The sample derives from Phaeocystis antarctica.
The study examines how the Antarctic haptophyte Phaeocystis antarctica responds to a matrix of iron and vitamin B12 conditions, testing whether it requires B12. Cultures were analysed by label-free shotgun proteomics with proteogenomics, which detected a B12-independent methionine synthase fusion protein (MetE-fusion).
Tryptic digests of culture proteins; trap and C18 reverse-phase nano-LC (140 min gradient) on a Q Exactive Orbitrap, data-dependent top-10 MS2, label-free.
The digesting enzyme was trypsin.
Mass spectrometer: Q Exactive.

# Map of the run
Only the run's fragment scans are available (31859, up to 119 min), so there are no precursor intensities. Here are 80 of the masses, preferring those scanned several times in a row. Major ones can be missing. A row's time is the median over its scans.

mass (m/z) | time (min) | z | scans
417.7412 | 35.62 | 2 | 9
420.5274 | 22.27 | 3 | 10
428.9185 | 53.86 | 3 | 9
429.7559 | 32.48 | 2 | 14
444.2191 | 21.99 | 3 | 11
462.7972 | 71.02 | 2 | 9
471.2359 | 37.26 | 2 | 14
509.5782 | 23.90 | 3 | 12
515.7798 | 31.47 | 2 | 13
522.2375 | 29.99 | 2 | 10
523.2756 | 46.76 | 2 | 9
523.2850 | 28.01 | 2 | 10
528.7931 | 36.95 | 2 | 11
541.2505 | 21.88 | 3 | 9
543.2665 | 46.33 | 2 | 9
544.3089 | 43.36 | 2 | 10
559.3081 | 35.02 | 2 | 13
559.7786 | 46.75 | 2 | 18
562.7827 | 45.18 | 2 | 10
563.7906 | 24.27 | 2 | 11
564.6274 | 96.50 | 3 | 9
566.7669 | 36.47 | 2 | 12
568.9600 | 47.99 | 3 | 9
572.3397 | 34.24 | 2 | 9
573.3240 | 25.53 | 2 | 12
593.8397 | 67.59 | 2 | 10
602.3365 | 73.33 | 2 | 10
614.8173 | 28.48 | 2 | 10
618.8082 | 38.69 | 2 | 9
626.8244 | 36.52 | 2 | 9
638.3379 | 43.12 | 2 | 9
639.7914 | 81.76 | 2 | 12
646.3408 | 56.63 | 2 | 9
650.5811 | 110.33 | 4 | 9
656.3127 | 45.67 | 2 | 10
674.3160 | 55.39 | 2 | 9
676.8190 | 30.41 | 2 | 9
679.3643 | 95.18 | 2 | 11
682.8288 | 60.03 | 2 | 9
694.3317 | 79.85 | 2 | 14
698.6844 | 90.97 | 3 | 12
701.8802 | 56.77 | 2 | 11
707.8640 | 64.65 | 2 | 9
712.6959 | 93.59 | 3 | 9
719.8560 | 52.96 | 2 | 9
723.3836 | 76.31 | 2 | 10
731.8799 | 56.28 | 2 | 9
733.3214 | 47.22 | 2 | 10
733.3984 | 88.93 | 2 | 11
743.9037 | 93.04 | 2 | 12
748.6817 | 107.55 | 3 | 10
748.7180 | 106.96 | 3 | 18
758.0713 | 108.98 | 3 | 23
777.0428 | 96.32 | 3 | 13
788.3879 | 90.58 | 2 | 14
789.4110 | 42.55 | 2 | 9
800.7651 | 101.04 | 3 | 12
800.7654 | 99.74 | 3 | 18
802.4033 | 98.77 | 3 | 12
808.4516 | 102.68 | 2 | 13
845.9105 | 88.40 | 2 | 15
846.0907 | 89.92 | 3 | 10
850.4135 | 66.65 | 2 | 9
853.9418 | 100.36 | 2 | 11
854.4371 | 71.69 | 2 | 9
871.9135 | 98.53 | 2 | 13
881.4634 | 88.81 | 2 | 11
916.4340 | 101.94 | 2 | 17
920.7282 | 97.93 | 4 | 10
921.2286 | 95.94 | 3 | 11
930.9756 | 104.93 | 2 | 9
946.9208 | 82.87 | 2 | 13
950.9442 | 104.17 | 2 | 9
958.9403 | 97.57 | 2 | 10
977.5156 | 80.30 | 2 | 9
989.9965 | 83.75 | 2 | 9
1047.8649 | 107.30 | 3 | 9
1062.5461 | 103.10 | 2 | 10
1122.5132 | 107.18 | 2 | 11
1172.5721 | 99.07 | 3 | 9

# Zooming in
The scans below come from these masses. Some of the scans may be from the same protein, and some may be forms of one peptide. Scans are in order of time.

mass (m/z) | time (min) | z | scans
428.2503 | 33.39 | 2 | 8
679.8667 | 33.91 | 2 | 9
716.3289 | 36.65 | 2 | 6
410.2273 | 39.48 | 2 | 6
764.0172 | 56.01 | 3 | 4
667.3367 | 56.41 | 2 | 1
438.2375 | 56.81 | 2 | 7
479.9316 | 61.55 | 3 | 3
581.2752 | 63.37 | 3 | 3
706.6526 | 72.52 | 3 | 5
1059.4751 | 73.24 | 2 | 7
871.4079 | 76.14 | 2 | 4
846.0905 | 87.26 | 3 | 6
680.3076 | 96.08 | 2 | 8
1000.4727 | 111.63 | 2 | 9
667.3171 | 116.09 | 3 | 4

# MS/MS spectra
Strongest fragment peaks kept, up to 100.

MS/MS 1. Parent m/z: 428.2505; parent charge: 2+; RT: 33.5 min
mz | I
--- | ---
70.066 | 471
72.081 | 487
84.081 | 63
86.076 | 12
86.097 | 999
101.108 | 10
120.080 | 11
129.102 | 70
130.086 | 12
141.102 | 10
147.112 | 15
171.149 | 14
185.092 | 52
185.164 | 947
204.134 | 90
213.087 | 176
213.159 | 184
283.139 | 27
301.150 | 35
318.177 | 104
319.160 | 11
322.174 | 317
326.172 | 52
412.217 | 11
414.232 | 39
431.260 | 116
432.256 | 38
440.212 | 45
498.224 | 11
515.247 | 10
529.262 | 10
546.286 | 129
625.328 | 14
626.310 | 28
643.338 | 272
Match: VIPDLNGK
How sure: very high
Other contenders: none
Annotation:
imm P	70.07
imm V	72.08
imm K-NH3	84.08
imm L/I	86.10
imm K	101.11
y(1)-H2O	129.10
y(1)-NH3	130.09
y(1)	147.11
int(PD-CO)	185.09
a(2)	185.16
y(2)	204.13
int(PD)	213.09
b(2)	213.16
y(3)-NH3	301.15
y(3)	318.18
y(6)^2+	322.17
int(IPD)	326.17
y(4)-NH3	414.23
y(4)	431.26
int(PDLN)	440.21
y(5)-NH3	529.26
y(5)	546.29
y(6)-H2O	625.33
y(6)-NH3	626.31
y(6)	643.34

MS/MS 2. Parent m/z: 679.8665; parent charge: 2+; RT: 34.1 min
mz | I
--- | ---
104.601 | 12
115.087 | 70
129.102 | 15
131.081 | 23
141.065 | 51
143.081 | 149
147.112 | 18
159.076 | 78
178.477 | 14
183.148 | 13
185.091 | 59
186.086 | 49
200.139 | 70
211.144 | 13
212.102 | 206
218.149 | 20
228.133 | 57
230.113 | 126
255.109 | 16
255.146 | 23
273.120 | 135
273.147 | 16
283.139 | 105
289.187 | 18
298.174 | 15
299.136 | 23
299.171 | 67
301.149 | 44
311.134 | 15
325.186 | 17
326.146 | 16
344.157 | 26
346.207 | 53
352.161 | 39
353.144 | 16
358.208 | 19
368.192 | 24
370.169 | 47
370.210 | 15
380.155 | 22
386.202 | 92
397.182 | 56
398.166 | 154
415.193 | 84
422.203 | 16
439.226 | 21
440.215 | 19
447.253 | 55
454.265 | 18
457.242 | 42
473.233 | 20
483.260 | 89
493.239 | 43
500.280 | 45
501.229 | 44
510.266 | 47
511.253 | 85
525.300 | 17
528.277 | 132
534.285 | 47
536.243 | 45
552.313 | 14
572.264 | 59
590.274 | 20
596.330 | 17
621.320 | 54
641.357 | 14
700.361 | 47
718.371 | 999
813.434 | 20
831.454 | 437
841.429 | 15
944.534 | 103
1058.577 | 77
Match: AASANIIPSSTGAAK
How sure: very high
Other contenders: none
Annotation:
a(2)	115.09
y(1)-H2O	129.10
int(AS-CO)	131.08
int(AS-H2O)	141.07
b(2)	143.08
y(1)	147.11
int(AS)	159.08
int(IP-CO)	183.15
int(PS)	185.09
int(AN)	186.09
y(2)-H2O	200.14
int(IP)	211.14
b(3)-H2O	212.10
y(2)	218.15
int(NI)	228.13
b(3)	230.11
int(SAN-H2O)	255.11
int(SAN)	273.12
b(4)-H2O	283.14
y(3)	289.19
int(IPS)	298.17
int(ANI)	299.17
b(4)	301.15
int(ASAN)	344.16
y(4)	346.21
int(SANI)	386.20
b(5)-H2O	397.18
b(5)-NH3	398.17
b(5)	415.19
y(5)	447.25
a(6)	500.28
int(PSSTGA)	501.23
b(6)-H2O	510.27
b(6)-NH3	511.25
b(6)	528.28
y(6)	534.29
y(7)	621.32
b(7)	641.36
y(8)-H2O	700.36
y(8)	718.37
y(9)-H2O	813.43
y(9)	831.45
y(10)	944.53
y(11)	1058.58

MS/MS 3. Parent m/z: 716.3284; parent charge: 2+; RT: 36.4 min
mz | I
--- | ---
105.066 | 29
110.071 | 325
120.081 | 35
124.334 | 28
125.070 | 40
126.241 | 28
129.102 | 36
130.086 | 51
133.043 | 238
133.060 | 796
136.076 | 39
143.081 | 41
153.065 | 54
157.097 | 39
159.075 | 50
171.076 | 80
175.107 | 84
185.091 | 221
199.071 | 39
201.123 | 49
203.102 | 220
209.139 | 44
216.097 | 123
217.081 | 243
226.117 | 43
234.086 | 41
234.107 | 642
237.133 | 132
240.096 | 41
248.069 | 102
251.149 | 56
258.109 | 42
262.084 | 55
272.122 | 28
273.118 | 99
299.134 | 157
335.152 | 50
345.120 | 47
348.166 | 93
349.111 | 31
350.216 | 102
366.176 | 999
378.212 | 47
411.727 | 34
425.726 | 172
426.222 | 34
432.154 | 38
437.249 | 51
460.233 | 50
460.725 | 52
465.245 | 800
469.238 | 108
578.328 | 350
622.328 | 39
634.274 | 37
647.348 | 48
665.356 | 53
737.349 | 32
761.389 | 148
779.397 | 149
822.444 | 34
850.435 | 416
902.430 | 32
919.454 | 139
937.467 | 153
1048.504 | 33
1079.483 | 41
Match: DIHVLSNASC[Carbamidomethyl]TTN
How sure: very high
Other contenders: none
Annotation:
imm H	110.07
imm C(cam)	133.04
y(1)	133.06
int(AS)	159.08
int(TT-CO)	175.11
int(TT-H2O)	185.09
a(2)	201.12
int(TT)	203.10
int(HV-CO)	209.14
y(2)-H2O	216.10
y(2)-NH3	217.08
y(2)	234.11
int(HV)	237.13
int(SC[Carbamidomethyl])	248.07
int(IH)	251.15
int(C[Carbamidomethyl]T)	262.08
int(SNA)	273.12
y(3)	335.15
b(3)-H2O	348.17
int(IHV)	350.22
b(3)	366.18
b(8)^2+	425.73
a(4)	437.25
b(9)-H2O^2+	460.23
b(9)-NH3^2+	460.73
b(4)	465.25
b(9)^2+	469.24
b(5)	578.33
b(6)-H2O	647.35
b(6)	665.36
b(7)-H2O	761.39
b(7)	779.40
a(8)	822.44
b(8)	850.44
b(9)-H2O	919.45
b(9)	937.47
b(10)-H2O	1079.48

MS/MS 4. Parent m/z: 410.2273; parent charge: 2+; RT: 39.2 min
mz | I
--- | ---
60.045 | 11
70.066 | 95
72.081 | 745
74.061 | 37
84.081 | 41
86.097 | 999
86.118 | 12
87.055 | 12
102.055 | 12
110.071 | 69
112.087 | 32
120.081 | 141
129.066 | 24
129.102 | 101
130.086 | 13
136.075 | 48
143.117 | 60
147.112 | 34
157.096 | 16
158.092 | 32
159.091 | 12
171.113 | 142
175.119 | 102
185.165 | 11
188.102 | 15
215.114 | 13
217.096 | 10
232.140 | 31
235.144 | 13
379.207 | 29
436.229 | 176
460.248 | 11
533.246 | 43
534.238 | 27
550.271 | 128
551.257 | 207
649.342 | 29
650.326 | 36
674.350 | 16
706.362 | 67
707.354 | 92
Match: LGVNGFGR
How sure: very high
Other contenders: none
Annotation:
imm V	72.08
imm L/I	86.10
imm N	87.06
imm R-NH3	112.09
imm F	120.08
int(GV-CO)	129.10
a(2)	143.12
int(GV)	157.10
y(1)-NH3	158.09
b(2)	171.11
y(1)	175.12
y(2)-NH3	215.11
y(2)	232.14
y(3)	379.21
y(4)	436.23
y(5)-NH3	533.25
y(5)	550.27
y(6)	649.34
y(7)	706.36

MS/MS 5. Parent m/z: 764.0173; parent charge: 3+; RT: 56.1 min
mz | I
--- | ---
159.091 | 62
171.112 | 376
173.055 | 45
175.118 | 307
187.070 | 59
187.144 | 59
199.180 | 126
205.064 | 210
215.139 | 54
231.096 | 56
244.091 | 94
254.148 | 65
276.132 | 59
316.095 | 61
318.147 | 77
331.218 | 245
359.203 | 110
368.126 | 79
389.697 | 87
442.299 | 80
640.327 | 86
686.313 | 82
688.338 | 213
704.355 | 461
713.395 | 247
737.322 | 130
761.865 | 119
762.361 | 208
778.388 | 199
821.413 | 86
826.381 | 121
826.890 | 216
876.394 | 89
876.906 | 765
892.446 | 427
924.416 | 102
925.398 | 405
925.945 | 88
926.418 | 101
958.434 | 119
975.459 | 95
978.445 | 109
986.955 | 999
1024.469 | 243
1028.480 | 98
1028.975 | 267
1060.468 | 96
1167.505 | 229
Match: GIM[Oxidation]GYTEDQVVSTDFQGDRR
How sure: very high
Other contenders: none
Annotation:
b(2)	171.11
int(GD)	173.06
y(1)	175.12
int(M[Oxidation]G)	205.06
int(TE)	231.10
int(DQ)	244.09
b(3)-CH4SO	254.15
int(FQ)	276.13
b(3)	318.15
y(2)	331.22
int(M[Oxidation]GY)	368.13
y(6)^2+	389.70
y(11)^2+	640.33
y(12)^2+	704.36
y(13)^2+	761.87
y(13)^2+ M+1	762.36
y(6)	778.39
y(14)^2+	826.38
y(7)-NH3	876.39
y(15)^2+	876.91
y(16)^2+	958.43
y(17)-NH3^2+	978.45
y(17)^2+	986.96
y(18)^2+	1060.47

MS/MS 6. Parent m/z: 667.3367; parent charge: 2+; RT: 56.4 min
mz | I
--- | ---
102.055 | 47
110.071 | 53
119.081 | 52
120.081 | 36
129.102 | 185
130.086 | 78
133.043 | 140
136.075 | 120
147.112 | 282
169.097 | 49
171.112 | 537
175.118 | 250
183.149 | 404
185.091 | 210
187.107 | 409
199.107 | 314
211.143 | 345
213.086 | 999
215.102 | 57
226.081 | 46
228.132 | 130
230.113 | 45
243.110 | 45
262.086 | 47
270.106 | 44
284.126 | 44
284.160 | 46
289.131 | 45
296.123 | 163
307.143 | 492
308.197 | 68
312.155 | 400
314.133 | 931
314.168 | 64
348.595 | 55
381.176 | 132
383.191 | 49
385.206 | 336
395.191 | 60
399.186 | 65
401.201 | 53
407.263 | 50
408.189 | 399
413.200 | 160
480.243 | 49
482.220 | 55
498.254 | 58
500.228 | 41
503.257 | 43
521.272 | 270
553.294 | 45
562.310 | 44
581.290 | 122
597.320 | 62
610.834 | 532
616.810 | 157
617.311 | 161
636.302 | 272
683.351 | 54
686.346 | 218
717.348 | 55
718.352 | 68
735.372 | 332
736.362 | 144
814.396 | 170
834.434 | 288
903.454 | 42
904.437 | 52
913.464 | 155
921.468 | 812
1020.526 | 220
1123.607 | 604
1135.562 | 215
Match: TPDVSVVDLTC[Carbamidomethyl]K
How sure: very high
Other contenders: none
Annotation:
y(1)-H2O	129.10
y(1)-NH3	130.09
imm C(cam)	133.04
y(1)	147.11
int(VS-H2O)	169.10
a(2)	171.11
int(PD-CO)	185.09
int(VS)	187.11
b(2)	199.11
int(PD)	213.09
int(DV)	215.10
int(TC[Carbamidomethyl])	262.09
y(2)-H2O	289.13
b(3)-H2O	296.12
y(2)	307.14
int(PDV)	312.16
b(3)	314.13
int(VVD)	314.17
a(4)	385.21
b(4)-H2O	395.19
int(PDVS)	399.19
int(DVSV)	401.20
y(3)	408.19
b(4)	413.20
b(5)-H2O	482.22
int(PDVSV)	498.25
b(5)	500.23
y(4)-H2O	503.26
y(4)	521.27
b(6)-H2O	581.29
int(PDVSVV)	597.32
y(11)^2+	616.81
y(11)^2+ M+1	617.31
y(5)	636.30
y(6)-H2O	717.35
y(6)	735.37
y(7)	834.43
y(8)-H2O	903.45
y(8)-NH3	904.44
y(8)	921.47
y(9)	1020.53
y(10)	1135.56

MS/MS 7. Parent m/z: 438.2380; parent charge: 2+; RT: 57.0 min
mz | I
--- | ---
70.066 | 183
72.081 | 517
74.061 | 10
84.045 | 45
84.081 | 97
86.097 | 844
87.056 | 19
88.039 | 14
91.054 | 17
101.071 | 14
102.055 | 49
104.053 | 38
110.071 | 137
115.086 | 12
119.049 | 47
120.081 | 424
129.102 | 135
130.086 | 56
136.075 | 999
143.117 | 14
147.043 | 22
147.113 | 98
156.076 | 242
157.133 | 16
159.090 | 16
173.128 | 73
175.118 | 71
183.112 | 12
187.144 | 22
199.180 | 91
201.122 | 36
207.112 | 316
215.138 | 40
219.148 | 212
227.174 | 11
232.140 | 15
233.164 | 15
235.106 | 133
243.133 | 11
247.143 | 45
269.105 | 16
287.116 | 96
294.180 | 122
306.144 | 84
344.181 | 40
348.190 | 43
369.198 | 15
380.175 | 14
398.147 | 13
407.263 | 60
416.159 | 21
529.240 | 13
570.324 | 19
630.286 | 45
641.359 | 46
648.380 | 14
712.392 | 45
Match: YAAYLFK
How sure: very high
Other contenders: none
Annotation:
imm K-NH3	84.08
imm L/I	86.10
imm F	120.08
y(1)-H2O	129.10
y(1)-NH3	130.09
imm Y	136.08
y(1)	147.11
a(2)	207.11
b(2)	235.11
y(2)	294.18
b(3)	306.14
y(6)-NH3^2+	348.19
y(3)	407.26
y(4)	570.32
y(5)	641.36
y(6)	712.39

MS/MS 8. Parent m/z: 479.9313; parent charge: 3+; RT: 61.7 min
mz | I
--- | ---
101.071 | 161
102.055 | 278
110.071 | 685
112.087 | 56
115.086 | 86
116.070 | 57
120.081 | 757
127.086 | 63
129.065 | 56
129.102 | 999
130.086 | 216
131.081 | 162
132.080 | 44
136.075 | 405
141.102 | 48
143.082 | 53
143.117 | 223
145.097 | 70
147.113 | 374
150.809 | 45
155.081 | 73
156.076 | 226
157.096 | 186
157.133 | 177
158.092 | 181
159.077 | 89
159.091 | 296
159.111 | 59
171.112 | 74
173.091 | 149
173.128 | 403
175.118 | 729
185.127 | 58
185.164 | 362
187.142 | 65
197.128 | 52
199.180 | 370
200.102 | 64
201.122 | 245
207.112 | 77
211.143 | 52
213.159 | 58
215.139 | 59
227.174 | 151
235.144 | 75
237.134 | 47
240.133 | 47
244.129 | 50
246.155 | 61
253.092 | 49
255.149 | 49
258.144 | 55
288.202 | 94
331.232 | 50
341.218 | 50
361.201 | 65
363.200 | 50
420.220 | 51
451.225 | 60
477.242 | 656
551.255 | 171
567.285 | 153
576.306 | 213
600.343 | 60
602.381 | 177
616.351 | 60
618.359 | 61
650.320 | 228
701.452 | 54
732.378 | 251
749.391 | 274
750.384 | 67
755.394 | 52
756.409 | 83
Match: AQVHDVVLVGGSTR
How sure: very high
Other contenders: none
Annotation:
imm Q	101.07
imm H	110.07
imm R-NH3	112.09
y(1)-NH3	158.09
y(1)	175.12
b(2)	200.10
y(3)	363.20
y(4)	420.22
int(VHDV)	451.23
y(5)	477.24
b(5)	551.26
y(6)	576.31
b(6)	650.32
b(7)	749.39

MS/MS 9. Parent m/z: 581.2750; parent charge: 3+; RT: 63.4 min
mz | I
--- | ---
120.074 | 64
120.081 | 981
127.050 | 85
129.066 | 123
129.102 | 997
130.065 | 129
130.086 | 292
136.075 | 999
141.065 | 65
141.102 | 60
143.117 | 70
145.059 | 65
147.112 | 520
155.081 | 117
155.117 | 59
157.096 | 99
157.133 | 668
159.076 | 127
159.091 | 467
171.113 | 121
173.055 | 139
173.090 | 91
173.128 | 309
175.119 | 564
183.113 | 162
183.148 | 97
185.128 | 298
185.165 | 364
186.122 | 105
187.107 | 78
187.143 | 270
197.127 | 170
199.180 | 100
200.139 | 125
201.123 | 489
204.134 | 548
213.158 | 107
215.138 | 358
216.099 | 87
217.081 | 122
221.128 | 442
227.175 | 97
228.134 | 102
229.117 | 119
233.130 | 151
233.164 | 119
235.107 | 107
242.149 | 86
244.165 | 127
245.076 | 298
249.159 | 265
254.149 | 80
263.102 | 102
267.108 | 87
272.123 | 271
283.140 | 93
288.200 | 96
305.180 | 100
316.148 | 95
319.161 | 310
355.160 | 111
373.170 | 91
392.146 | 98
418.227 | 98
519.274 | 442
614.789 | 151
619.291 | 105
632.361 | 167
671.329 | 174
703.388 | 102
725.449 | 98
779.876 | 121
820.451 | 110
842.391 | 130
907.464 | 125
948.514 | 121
Match: GDVTFDEASSTLTVDGK
How sure: very high
Other contenders: none
Annotation:
imm F	120.08
y(1)-H2O	129.10
y(1)-NH3	130.09
a(2)	145.06
y(1)	147.11
b(2)	173.06
y(2)-H2O	186.12
y(2)-NH3	187.11
y(2)	204.13
b(3)	272.12
int(DVT)	316.15
y(3)	319.16
b(4)-H2O	355.16
b(4)	373.17
int(FDE)	392.15
y(4)	418.23
y(5)	519.27
y(6)	632.36
y(9)	907.46

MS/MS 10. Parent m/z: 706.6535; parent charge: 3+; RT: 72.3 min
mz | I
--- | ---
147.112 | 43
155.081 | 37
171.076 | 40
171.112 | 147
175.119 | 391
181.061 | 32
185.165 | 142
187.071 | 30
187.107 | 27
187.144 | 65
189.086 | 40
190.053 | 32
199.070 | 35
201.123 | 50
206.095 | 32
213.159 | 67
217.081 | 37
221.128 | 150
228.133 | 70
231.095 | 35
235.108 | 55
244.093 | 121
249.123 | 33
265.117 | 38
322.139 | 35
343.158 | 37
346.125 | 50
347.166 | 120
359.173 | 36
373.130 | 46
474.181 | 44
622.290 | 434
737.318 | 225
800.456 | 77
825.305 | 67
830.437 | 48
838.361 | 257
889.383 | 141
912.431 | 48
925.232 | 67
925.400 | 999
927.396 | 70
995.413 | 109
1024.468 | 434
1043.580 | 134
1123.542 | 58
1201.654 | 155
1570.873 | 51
Match: GIMGYTEDQVVSTDFQGDR
How sure: very high
Other contenders: none
Annotation:
int(ST-H2O)	171.08
b(2)	171.11
y(1)	175.12
int(VS)	187.11
int(ST)	189.09
int(TD-H2O)	199.07
int(TD)	217.08
int(QV)	228.13
int(TE)	231.10
int(DQ)	244.09
int(YT)	265.12
int(GYT)	322.14
int(DQV)	343.16
int(TED)	346.13
y(3)	347.17
b(4)	359.17
int(TEDQ)	474.18
y(5)	622.29
y(6)	737.32
y(7)	838.36
y(8)	925.40
b(9)	995.41
y(9)	1024.47
y(10)	1123.54

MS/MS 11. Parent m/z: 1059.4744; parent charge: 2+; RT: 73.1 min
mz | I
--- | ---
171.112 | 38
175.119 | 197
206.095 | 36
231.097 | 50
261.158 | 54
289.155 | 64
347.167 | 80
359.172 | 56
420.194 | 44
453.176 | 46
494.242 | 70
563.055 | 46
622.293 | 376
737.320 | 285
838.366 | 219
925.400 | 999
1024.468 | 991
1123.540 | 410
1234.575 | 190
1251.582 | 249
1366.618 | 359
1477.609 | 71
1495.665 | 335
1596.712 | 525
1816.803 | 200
Same neutral mass as scan 10, in a different charge state. The peaks in common include scan 10's y(1), y(3), y(5), y(6), y(7), y(8), y(9) and y(10).
Match: GIMGYTEDQVVSTDFQGDR
How sure: very high
Other contenders: none
Annotation:
b(2)	171.11
y(1)	175.12
int(TE)	231.10
y(3)	347.17
b(4)	359.17
int(MGYT)	453.18
y(5)	622.29
y(6)	737.32
y(7)	838.37
y(8)	925.40
y(9)	1024.47
y(10)	1123.54
y(11)-NH3	1234.58
y(11)	1251.58
y(12)	1366.62
y(13)	1495.67
y(14)	1596.71
y(16)	1816.80

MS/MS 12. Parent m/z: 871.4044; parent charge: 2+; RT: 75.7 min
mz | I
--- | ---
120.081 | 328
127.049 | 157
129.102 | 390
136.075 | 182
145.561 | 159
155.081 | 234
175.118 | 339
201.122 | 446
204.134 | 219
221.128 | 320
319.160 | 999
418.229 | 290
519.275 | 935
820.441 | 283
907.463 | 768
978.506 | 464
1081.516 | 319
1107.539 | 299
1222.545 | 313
Same neutral mass as scan 9, in a different charge state, but 12 min later. The peaks in common include scan 9's y(2), y(3), y(4), y(5) and y(9).
Match: GDVTFDEASSTLTVDGK
How sure: high
Other contenders: none
Annotation:
imm F	120.08
y(1)-H2O	129.10
int(VT)	201.12
y(2)	204.13
y(3)	319.16
y(4)	418.23
y(5)	519.28
y(8)	820.44
y(9)	907.46
y(10)	978.51
y(11)	1107.54

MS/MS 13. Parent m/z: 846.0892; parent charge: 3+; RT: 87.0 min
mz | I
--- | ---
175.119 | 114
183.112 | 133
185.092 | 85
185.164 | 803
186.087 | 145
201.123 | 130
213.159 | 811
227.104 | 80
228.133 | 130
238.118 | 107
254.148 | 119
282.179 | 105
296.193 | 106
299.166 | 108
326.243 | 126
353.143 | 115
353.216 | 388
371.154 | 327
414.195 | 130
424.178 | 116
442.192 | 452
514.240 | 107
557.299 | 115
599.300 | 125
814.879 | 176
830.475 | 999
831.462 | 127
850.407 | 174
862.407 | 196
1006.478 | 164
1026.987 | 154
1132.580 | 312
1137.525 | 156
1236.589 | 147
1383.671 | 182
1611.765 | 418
Match: VIISAPSADAPMFVMGVNHTSYTK
How sure: high
Other contenders: none
Annotation:
a(2)	185.16
b(2)	213.16
b(3)	326.24
int(PSAD)	371.15
int(PSADA)	442.19
y(5)	599.30
y(7)	850.41
y(9)	1006.48
y(19)^2+	1026.99
y(10)	1137.53
y(11)	1236.59
y(12)	1383.67
y(14)	1611.77

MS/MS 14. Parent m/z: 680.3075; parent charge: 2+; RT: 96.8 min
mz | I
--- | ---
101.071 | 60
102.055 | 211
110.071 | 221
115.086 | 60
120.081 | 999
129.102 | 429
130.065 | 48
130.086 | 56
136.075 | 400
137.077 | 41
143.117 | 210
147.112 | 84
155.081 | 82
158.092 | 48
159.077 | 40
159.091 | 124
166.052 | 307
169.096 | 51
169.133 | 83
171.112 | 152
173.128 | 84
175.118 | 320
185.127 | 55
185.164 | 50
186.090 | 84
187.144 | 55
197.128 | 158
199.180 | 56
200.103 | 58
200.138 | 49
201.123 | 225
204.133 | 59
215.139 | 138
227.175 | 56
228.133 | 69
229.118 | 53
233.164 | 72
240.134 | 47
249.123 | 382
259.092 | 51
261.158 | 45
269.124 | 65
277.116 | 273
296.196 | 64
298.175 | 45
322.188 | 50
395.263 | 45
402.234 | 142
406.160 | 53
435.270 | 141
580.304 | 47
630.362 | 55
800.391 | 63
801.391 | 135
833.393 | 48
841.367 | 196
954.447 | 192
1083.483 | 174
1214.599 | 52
Match: FEELC[Carbamidomethyl]MDLFR
How sure: very high
Other contenders: none
Annotation:
imm E	102.06
imm F	120.08
y(1)-NH3	158.09
y(1)	175.12
a(2)	249.12
b(2)	277.12
y(2)	322.19
b(3)	406.16
y(3)	435.27
y(6)	841.37
y(7)	954.45
y(8)	1083.48

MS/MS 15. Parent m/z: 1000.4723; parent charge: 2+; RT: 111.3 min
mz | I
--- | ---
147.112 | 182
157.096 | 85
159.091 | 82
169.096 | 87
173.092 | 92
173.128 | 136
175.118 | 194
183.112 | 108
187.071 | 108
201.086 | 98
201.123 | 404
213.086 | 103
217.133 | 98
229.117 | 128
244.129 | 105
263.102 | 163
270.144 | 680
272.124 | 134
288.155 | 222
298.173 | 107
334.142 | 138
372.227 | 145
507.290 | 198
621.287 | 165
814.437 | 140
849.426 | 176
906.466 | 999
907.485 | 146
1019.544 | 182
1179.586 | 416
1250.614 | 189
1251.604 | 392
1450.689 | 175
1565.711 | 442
Match: SSIFDAEAC[Carbamidomethyl]IGLNDNFVK
How sure: very high
Other contenders: none
Annotation:
y(1)	147.11
int(AE-CO)	173.09
int(SI-CO)	173.13
int(SI-H2O)	183.11
int(DA)	187.07
int(AE)	201.09
int(SI)	201.12
int(FD)	263.10
b(3)-H2O	270.14
int(AEA)	272.12
b(3)	288.16
y(4)	507.29
b(6)	621.29
y(8)	906.47
y(9)	1019.54
y(10)	1179.59
y(11)	1250.61
y(13)	1450.69
y(14)	1565.71

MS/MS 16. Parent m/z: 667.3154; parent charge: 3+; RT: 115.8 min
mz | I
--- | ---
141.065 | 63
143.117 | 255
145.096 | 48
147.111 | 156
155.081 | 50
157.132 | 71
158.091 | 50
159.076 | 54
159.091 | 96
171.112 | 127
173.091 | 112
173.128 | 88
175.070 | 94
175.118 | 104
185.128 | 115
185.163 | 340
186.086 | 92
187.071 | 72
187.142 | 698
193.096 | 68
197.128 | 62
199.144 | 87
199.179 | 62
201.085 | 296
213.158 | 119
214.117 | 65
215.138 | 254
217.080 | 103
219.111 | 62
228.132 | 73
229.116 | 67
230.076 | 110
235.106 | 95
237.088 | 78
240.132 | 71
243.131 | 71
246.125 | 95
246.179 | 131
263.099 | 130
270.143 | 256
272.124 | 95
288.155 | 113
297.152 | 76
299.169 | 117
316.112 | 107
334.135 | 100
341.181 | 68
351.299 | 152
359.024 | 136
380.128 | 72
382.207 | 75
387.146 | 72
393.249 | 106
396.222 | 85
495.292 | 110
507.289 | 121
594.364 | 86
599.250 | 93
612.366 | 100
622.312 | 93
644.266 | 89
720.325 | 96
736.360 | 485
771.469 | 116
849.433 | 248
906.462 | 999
The same neutral mass as scan 15, at another charge, but 5 min later. The peaks in common include scan 15's b(3), y(1), y(4) and y(8).
Match: SSIFDAEAC[Carbamidomethyl]IGLNDNFVK
How sure: high
Other contenders: none
Annotation:
y(1)	147.11
b(2)	175.07
y(3)^2+	197.13
y(2)	246.18
b(3)-H2O	270.14
int(AEA)	272.12
b(3)	288.16
int(DAE)	316.11
int(FDA)	334.14
int(DAEA)	387.15
y(3)	393.25
y(4)	507.29
y(5)	622.31
y(6)	736.36
y(7)	849.43
y(8)	906.46

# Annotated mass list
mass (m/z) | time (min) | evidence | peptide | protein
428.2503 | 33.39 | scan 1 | VIPDLNGK | Glyceraldehyde-3-phosphate dehydrogenase (A0A7S0ELY2)
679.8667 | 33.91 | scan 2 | AASANIIPSSTGAAK | a variant or close relative of Glyceraldehyde-3-phosphate dehydrogenase (A0A7S0ELY2)
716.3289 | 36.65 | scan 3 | DIHVLSNASC[Carbamidomethyl]TTN | Glyceraldehyde-3-phosphate dehydrogenase (A0A7S0ELY2)
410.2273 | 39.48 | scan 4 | LGVNGFGR | a variant or close relative of Glyceraldehyde-3-phosphate dehydrogenase (A0A7S0ELY2)
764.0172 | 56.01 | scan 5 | GIM[Oxidation]GYTEDQVVSTDFQGDRR | Glyceraldehyde-3-phosphate dehydrogenase (A0A7S0ELY2)
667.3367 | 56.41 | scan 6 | TPDVSVVDLTC[Carbamidomethyl]K | Glyceraldehyde-3-phosphate dehydrogenase (A0A7S0ELY2)
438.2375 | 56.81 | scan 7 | YAAYLFK | Glyceraldehyde-3-phosphate dehydrogenase (A0A7S0ELY2)
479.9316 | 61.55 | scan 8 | AQVHDVVLVGGSTR | Heat shock protein 70 (A0A7S0HIU1)
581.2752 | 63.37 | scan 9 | GDVTFDEASSTLTVDGK | Glyceraldehyde-3-phosphate dehydrogenase (A0A7S0ELY2)
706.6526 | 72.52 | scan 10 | GIMGYTEDQVVSTDFQGDR | Glyceraldehyde-3-phosphate dehydrogenase (A0A7S0ELY2)
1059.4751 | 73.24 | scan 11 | GIMGYTEDQVVSTDFQGDR | Glyceraldehyde-3-phosphate dehydrogenase (A0A7S0ELY2)
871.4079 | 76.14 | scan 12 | GDVTFDEASSTLTVDGK | Glyceraldehyde-3-phosphate dehydrogenase (A0A7S0ELY2)
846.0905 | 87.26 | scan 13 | VIISAPSADAPMFVMGVNHTSYTK | Glyceraldehyde-3-phosphate dehydrogenase (A0A7S0ELY2)
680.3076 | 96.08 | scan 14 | FEELC[Carbamidomethyl]MDLFR | Heat shock protein 70 (A0A7S0HIU1)
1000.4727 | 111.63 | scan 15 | SSIFDAEAC[Carbamidomethyl]IGLNDNFVK | Glyceraldehyde-3-phosphate dehydrogenase (A0A7S0ELY2)
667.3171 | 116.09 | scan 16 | SSIFDAEAC[Carbamidomethyl]IGLNDNFVK | Glyceraldehyde-3-phosphate dehydrogenase (A0A7S0ELY2)

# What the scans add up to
- Scans 1, 2, 3, 4, 5, 6, 7, 9, 10, 11, 12, 13, 15 and 16: 11 peptides of Glyceraldehyde-3-phosphate dehydrogenase (PANT1444_LOCUS10261, A0A7S0ELY2) or of its close relatives.
- Scans 8 and 14: 2 peptides of Heat shock protein 70 (PANT1444_LOCUS8553, A0A7S0HIU1). These scans cover residues 19-28 and 46-59 of its 223 residues.